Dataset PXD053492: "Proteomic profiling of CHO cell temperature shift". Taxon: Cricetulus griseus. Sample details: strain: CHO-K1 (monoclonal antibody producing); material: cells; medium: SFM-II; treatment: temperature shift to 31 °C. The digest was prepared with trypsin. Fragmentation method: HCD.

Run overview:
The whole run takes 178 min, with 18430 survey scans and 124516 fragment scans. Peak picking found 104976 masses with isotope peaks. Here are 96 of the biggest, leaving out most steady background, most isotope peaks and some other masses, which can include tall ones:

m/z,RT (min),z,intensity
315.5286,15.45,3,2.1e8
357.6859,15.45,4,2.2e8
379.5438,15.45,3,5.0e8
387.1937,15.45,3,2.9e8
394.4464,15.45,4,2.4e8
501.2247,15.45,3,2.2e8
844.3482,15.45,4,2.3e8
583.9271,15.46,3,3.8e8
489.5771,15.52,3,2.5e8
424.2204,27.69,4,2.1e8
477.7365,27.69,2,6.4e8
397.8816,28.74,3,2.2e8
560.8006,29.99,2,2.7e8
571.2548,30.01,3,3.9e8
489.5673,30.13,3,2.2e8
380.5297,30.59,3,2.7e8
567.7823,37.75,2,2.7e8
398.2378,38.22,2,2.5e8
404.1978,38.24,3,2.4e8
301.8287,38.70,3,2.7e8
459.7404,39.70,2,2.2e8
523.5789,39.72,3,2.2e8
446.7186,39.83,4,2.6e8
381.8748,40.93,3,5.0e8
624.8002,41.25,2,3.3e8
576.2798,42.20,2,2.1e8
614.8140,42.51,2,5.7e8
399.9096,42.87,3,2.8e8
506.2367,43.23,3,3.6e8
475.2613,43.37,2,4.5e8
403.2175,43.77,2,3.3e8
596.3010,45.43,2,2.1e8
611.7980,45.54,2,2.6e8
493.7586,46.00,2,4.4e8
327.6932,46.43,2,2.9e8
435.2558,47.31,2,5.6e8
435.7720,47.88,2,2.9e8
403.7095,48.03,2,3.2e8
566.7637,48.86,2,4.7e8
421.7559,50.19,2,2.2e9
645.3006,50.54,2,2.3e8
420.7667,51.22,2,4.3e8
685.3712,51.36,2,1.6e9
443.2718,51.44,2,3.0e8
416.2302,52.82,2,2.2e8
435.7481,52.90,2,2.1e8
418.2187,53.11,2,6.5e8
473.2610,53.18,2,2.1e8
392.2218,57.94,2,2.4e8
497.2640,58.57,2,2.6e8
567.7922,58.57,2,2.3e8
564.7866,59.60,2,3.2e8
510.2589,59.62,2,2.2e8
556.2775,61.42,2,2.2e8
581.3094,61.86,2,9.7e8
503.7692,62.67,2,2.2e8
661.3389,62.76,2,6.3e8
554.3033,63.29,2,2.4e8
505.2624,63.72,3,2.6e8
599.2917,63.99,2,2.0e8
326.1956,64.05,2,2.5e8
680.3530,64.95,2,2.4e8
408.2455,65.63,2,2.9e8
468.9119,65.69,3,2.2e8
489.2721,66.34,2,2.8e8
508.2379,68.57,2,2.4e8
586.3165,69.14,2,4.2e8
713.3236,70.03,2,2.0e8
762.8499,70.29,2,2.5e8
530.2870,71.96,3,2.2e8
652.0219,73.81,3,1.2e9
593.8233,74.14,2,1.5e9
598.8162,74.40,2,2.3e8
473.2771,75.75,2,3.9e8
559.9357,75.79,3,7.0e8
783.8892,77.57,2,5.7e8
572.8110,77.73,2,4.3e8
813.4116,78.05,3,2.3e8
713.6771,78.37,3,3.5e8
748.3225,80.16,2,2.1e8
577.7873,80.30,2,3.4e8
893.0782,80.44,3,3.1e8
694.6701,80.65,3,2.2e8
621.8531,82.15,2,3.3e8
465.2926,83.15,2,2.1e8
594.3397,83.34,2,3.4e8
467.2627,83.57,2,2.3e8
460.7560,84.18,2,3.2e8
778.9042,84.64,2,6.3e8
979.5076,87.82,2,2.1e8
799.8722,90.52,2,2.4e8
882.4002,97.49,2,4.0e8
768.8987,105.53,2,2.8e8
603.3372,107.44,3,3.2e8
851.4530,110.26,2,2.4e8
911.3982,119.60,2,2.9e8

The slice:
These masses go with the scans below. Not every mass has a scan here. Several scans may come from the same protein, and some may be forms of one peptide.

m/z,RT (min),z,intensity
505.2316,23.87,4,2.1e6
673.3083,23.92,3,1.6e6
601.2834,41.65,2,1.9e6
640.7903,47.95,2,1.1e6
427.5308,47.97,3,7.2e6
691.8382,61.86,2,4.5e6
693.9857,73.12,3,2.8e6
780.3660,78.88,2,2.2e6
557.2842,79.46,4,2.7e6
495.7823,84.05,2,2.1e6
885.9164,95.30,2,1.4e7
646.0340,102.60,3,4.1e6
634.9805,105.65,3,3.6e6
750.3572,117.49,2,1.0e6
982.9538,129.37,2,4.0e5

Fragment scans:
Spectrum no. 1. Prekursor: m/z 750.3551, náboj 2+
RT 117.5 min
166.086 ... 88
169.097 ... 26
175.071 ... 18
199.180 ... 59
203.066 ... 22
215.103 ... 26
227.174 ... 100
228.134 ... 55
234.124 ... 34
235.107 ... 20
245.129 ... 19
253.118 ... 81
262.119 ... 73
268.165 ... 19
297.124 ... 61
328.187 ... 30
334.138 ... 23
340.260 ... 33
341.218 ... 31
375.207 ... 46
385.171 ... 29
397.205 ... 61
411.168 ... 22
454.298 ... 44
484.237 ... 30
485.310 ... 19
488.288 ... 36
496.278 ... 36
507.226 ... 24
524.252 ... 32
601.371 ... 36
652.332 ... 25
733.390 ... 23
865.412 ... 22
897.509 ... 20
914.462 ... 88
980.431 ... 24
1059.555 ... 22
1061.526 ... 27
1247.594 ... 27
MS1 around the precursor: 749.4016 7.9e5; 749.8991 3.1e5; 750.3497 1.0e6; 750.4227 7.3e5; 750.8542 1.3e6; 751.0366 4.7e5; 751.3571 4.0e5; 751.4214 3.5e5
Peptide matches:
1. APVPTGEVYFADSF (near certain)
Interpreted peaks: 166.086 y1, 169.097 b2, 235.107 y2-H2O, 253.118 y2, 268.165 b3, 334.138 int FAD, 385.171 int PTGE, 484.237 int PTGEV, 652.332 b7, 733.390 b8-H2O, 914.462 b9, 1061.526 b10, 1247.594 b12

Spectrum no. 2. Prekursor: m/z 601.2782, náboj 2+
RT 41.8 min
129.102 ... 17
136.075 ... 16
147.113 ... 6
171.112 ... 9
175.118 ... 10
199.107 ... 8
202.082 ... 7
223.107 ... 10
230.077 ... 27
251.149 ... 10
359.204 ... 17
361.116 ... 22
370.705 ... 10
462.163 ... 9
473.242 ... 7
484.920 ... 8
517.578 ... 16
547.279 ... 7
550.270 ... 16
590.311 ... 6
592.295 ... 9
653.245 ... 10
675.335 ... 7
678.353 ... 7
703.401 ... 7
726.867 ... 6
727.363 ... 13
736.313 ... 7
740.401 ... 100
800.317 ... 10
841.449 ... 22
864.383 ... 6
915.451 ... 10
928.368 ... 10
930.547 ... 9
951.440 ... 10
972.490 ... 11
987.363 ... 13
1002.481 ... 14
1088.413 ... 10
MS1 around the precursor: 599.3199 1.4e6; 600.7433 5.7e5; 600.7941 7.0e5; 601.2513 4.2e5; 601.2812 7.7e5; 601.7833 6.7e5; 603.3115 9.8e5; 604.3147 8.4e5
Peptide matches:
1. NDMTPAVNPSR (very likely)
Interpreted peaks: 171.112 int AV, 175.118 y1, 199.107 int TP, 202.082 a2, 230.077 b2, 359.204 y3, 361.116 b3, 370.705 y7++, 462.163 b4, 473.242 y4, 740.401 y7, 841.449 y8, 972.490 y9

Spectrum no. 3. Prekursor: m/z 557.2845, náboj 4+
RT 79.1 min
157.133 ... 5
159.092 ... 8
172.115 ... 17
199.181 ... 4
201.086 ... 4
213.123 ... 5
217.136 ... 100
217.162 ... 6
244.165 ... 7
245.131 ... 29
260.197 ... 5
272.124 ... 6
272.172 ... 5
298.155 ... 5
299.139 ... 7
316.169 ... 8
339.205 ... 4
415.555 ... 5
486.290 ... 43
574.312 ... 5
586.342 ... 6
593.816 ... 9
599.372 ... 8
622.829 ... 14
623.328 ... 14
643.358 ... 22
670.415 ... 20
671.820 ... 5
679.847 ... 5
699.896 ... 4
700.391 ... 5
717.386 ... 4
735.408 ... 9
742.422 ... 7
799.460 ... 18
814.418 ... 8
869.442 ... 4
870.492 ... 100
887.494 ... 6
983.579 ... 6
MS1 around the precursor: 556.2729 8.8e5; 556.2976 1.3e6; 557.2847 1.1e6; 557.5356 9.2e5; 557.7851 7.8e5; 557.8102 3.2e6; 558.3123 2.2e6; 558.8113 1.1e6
Peptide matches:
1. WKPPMIDNPNYQGVWKPR (very likely)
Interpreted peaks: 159.092 immonium W, 272.172 y2, 298.155 b2-NH3, 415.555 y10+++, 574.312 y9++, 586.342 y4, 622.829 y10++, 623.328 y10++ isotope, 679.847 y11++, 735.408 b6-H2O, 742.422 y6, 870.492 y7
Probably co-isolated: MIAEAIPELK, charge 2, m/z 557.81; its peaks: 245.131 b2, 260.197 y2, 316.169 b3, 486.290 y4, 599.372 y5, 670.415 y6, 983.579 y9

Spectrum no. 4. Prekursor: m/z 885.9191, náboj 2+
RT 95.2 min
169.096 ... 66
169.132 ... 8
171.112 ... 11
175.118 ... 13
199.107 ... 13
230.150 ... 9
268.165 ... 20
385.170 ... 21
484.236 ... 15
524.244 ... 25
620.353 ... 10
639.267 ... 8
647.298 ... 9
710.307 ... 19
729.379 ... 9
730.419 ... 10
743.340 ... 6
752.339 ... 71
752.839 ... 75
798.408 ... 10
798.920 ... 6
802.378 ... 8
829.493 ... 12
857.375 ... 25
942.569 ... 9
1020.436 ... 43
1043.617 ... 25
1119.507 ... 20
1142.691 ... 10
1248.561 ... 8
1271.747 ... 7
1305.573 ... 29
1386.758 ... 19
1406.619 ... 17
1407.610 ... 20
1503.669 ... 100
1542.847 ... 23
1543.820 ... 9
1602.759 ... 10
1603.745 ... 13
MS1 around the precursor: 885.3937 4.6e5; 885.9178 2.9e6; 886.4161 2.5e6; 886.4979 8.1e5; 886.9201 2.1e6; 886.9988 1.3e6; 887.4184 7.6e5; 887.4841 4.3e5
Against scan 1, this peptide measures about 271.13 Da heavier. Shared peaks include that scan's b2 and b3. Shifted by that mass: scan 1's y2 to 524.244 (y4 here).
Peptide matches:
1. APVPTGEVYFADSFDR (near certain)
Interpreted peaks: 169.096 b2, 171.112 int PT-CO, 175.118 y1, 199.107 int PT, 268.165 b3, 385.170 int PTGE, 484.236 int PTGEV, 524.244 y4, 639.267 y5, 647.298 int PTGEVY, 710.307 y6, 743.340 y13-H2O++, 752.339 y13++, 752.839 y13++ isotope, 857.375 y7, 1020.436 y8, 1119.507 y9, 1305.573 y11, 1406.619 y12, 1407.610 y12 isotope, 1503.669 y13
Probably co-isolated: TKGVDEVTIVNILTNR, charge 2, m/z 886.50; its peaks: 230.150 b2, 729.379 b7, 730.419 y6, 942.569 y8, 1043.617 y9, 1142.691 y10, 1386.758 y12, 1542.847 y14

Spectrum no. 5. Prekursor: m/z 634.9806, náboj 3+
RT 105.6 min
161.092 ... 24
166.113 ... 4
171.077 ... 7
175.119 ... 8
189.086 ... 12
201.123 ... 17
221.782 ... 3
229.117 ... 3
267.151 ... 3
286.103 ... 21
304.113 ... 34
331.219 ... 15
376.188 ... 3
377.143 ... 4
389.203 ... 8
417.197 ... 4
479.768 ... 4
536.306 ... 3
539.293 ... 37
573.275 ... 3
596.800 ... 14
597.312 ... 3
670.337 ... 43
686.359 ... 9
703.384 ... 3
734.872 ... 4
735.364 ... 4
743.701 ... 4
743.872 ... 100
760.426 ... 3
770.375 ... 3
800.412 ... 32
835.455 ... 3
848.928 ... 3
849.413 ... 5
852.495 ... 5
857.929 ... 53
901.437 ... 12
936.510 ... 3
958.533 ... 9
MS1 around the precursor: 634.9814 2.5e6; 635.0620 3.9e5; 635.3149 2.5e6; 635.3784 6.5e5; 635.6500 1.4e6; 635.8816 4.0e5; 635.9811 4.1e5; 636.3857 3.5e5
Peptide matches:
1. TSDIFFDNFIISGDRR (near certain)
Interpreted peaks: 161.092 a2, 166.113 y2++, 171.077 b2-H2O, 175.119 y1, 189.086 b2, 201.123 int IS, 229.117 int DI, 286.103 b3-H2O, 304.113 b3, 331.219 y2, 376.188 int DIF, 377.143 int FDN, 389.203 a4, 417.197 b4, 539.293 y9++, 573.275 y5-NH3, 596.800 y10++, 670.337 y11++, 686.359 y6-NH3, 703.384 y6, 734.872 y12-H2O++, 735.364 y12-NH3++, 743.872 y12++, 800.412 y13++, 848.928 y14-H2O++, 849.413 y14-NH3++, 857.929 y14++, 901.437 y15++

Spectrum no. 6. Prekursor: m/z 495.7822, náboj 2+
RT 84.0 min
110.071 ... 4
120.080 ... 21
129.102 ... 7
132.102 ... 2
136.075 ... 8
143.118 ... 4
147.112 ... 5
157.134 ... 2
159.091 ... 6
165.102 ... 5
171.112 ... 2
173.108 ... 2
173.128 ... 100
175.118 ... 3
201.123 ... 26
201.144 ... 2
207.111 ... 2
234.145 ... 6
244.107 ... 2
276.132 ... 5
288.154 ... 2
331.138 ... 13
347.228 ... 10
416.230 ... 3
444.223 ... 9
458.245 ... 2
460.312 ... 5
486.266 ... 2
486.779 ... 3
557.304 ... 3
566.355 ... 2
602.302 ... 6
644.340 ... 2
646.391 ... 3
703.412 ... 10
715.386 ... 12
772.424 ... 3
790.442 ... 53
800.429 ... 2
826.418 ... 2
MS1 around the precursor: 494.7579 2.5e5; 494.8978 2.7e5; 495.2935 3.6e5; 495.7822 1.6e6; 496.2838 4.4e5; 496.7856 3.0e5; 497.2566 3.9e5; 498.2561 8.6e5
Peptide matches:
1. SLSGWILSK (near certain)
Interpreted peaks: 129.102 y1-H2O, 147.112 y1, 159.091 immonium W, 173.128 a2, 201.123 b2, 234.145 y2, 244.107 int GW, 288.154 b3, 331.138 int SGW, 347.228 y3, 444.223 int LSGW, 460.312 y4, 486.779 precursor-H2O++, 644.340 b6, 646.391 y5, 703.412 y6, 790.442 y7

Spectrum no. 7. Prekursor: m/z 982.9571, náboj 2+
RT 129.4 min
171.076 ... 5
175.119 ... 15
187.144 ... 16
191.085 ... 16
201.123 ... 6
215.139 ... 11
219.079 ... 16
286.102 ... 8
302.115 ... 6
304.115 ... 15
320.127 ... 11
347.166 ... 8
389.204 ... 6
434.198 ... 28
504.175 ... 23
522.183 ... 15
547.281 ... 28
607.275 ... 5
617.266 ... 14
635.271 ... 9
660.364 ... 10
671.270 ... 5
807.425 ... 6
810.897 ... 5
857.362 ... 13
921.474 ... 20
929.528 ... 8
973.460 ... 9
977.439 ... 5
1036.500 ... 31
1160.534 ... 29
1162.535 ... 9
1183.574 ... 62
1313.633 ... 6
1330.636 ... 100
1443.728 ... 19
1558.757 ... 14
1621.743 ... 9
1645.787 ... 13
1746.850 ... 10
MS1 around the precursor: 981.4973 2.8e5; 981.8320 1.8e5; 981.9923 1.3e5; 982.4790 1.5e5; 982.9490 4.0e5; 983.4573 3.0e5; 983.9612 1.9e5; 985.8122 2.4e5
Peptide matches:
1. SMTSDIFFDNFIISGDR (near certain)
Interpreted peaks: 175.119 y1, 191.085 a2, 201.123 int IS, 219.079 b2, 286.102 int TSD-H2O, 302.115 b3-H2O, 304.115 int TSD, 320.127 b3, 347.166 y3, 434.198 y4, 504.175 b5-H2O, 522.183 b5, 547.281 y5, 607.275 a6, 617.266 b6-H2O, 635.271 b6, 660.364 y6, 807.425 y7, 921.474 y8, 1036.500 y9, 1183.574 y10, 1313.633 y11-NH3, 1330.636 y11, 1443.728 y12, 1558.757 y13, 1645.787 y14, 1746.850 y15

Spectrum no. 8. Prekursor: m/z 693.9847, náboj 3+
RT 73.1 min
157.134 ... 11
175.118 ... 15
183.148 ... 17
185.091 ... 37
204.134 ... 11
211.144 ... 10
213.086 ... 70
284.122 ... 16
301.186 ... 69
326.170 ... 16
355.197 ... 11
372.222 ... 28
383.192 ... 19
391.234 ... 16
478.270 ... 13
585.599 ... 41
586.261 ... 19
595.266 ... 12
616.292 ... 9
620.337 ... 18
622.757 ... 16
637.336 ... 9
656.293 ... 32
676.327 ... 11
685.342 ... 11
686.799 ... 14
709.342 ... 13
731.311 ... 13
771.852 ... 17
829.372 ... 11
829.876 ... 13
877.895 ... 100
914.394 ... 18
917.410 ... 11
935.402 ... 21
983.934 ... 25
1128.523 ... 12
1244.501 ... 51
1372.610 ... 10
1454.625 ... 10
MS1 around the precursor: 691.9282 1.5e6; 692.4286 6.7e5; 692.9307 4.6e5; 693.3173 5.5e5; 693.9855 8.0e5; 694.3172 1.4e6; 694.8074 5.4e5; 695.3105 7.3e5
Peptide matches:
1. IPDPDAVKPDDWDEDAPGK (near certain)
Interpreted peaks: 183.148 a2, 185.091 int PD-CO, 204.134 y2, 211.144 b2, 213.086 int PD, 284.122 int PDA, 301.186 y3, 326.170 b3, 355.197 y4-NH3, 372.222 y4, 383.192 int PDAV, 585.599 y16+++, 616.292 y6, 622.757 y11++, 656.293 y18+++, 686.799 y12++, 731.311 y7, 771.852 y14++, 829.372 y15++, 829.876 y15++ isotope, 877.895 y16++, 917.410 y8, 935.402 y17++, 983.934 y18++, 1244.501 y11, 1372.610 y12, 1454.625 y13-NH3

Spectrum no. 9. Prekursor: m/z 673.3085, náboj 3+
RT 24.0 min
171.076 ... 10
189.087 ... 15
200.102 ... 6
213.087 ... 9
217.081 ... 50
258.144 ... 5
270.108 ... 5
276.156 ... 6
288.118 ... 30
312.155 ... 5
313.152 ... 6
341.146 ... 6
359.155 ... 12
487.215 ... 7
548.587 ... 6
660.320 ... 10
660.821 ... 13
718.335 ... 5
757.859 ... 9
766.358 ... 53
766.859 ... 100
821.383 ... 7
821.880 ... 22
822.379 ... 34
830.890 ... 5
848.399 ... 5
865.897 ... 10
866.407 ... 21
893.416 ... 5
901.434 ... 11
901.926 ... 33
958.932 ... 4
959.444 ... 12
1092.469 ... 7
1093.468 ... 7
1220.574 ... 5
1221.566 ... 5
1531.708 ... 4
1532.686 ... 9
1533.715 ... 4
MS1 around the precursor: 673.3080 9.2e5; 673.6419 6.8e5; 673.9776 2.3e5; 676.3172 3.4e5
Peptide matches:
1. TDAAQPDVKEDEGKEEEK (near certain)
Interpreted peaks: 189.087 a2, 200.102 int AQ, 213.087 int PD, 217.081 b2, 258.144 y2-H2O, 270.108 b3-H2O, 276.156 y2, 288.118 b3, 312.155 int PDV, 341.146 b4-H2O, 359.155 b4, 487.215 b5, 660.320 y11++, 660.821 y11++ isotope, 766.358 y13++, 821.383 y14-H2O++, 821.880 y14-NH3++, 822.379 y14-NH3++ isotope, 848.399 y7, 958.932 y17++, 1092.469 y9, 1093.468 y9 isotope, 1531.708 y13

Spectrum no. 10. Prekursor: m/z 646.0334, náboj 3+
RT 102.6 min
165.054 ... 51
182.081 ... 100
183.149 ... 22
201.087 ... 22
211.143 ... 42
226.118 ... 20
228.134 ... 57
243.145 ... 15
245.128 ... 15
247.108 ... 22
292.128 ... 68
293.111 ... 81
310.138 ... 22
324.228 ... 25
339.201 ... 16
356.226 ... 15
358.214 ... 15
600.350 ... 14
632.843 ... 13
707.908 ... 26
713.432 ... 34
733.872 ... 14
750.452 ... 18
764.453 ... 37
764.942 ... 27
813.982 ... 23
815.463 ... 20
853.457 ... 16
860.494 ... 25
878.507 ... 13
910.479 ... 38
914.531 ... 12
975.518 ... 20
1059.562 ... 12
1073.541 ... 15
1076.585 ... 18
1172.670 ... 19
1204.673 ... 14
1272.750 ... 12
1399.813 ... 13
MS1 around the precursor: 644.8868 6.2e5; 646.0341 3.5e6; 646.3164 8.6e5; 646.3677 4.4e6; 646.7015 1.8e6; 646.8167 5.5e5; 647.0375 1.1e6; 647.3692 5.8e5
Peptide matches:
1. LNKPFLFDTKPLIVQY (near certain)
Interpreted peaks: 182.081 y1, 183.149 int PL-CO, 211.143 int PL, 228.134 b2, 243.145 int NK, 245.128 int PF, 292.128 y2-H2O, 293.111 y2-NH3, 310.138 y2, 324.228 int PLI, 339.201 b3-NH3, 356.226 b3, 358.214 int PFL, 600.350 b5, 707.908 b12++, 713.432 b6, 764.453 b13++, 813.982 b14++, 860.494 b7, 975.518 b8, 1059.562 b9-NH3, 1076.585 b9, 1204.673 b10

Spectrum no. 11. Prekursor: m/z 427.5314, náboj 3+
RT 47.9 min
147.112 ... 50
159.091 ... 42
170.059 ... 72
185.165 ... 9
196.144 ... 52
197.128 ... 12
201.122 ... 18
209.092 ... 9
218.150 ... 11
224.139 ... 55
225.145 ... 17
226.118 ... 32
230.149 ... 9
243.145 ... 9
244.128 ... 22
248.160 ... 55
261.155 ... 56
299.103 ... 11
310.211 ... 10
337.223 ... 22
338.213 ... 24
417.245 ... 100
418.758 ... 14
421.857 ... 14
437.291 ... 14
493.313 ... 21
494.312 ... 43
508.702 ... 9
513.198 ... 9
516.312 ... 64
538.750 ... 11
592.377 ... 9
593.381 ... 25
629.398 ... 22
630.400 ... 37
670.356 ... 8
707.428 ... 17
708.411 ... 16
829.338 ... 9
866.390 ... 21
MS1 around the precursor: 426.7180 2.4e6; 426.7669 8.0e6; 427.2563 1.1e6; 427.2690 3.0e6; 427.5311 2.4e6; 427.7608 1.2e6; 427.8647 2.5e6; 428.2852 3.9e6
Peptide matches:
1. WEVDEMKDTK (very likely)
Interpreted peaks: 147.112 y1, 159.091 immonium W, 230.149 y2-H2O, 248.160 y2, 421.857 precursor-NH3+++, 508.702 b8-NH3++, 538.750 y9-H2O++, 866.390 y7

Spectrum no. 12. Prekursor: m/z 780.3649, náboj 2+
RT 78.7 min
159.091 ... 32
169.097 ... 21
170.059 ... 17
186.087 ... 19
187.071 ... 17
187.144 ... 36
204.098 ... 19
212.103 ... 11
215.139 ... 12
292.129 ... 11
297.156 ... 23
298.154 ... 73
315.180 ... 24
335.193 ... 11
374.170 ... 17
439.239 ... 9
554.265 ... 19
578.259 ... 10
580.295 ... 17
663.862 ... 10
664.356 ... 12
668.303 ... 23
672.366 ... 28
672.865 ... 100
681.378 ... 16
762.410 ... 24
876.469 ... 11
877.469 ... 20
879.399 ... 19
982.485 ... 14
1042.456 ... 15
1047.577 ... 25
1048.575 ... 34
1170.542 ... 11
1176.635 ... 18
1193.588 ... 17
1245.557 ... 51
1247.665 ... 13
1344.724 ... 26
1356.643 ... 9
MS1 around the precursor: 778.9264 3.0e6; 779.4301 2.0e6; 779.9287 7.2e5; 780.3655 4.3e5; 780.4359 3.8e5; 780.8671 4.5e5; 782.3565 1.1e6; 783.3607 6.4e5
Peptide matches:
1. WKPPMIDNPNYQG (likely)
Interpreted peaks: 159.091 immonium W, 186.087 y2-H2O, 187.071 y2-NH3, 204.098 y2, 298.154 b2-NH3, 315.180 b2, 439.239 int PPMI, 554.265 int PPMID, 578.259 y5, 982.485 b8, 1193.588 b10, 1245.557 y11, 1356.643 b11

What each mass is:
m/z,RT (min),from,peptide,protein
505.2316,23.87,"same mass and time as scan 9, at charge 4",TDAAQPDVKEDEGKEEEK,Calnexin (A0A061I3K8)
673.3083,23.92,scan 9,TDAAQPDVKEDEGKEEEK,Calnexin (A0A061I3K8)
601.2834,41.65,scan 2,NDMTPAVNPSR,Calnexin (A0A061I3K8)
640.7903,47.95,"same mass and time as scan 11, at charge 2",WEVDEMKDTK,Calnexin (A0A061I3K8)
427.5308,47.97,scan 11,WEVDEMKDTK,Calnexin (A0A061I3K8)
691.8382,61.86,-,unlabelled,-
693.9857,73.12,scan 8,IPDPDAVKPDDWDEDAPGK,Calnexin (A0A061I3K8)
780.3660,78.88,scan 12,WKPPMIDNPNYQG (uncertain),"Calnexin (A0A061I3K8), if the peptide is right"
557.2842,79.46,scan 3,WKPPMIDNPNYQGVWKPR,Calnexin (A0A061I3K8)
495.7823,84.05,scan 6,SLSGWILSK,Calnexin (A0A061I3K8)
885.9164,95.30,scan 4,APVPTGEVYFADSFDR,Calnexin (A0A061I3K8)
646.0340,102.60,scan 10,LNKPFLFDTKPLIVQY,Calnexin (A0A061I3K8)
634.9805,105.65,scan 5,TSDIFFDNFIISGDRR,Calnexin (A0A061I3K8)
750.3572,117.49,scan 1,APVPTGEVYFADSF,Calnexin (A0A061I3K8)
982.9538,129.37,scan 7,SMTSDIFFDNFIISGDR,Calnexin (A0A061I3K8)

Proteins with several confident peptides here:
- Scans 1, 2, 3, 4, 5, 6, 7, 8, 9, 10 and 11: 11 peptides of Calnexin (H671_7g18220, A0A061I3K8). These scans cover residues 63-78, 80-88, 105-114, 136-151, 265-275, 294-312, 384-401, 429-446 and 518-535 of its 1479 residues. Scan 12 may belong here too.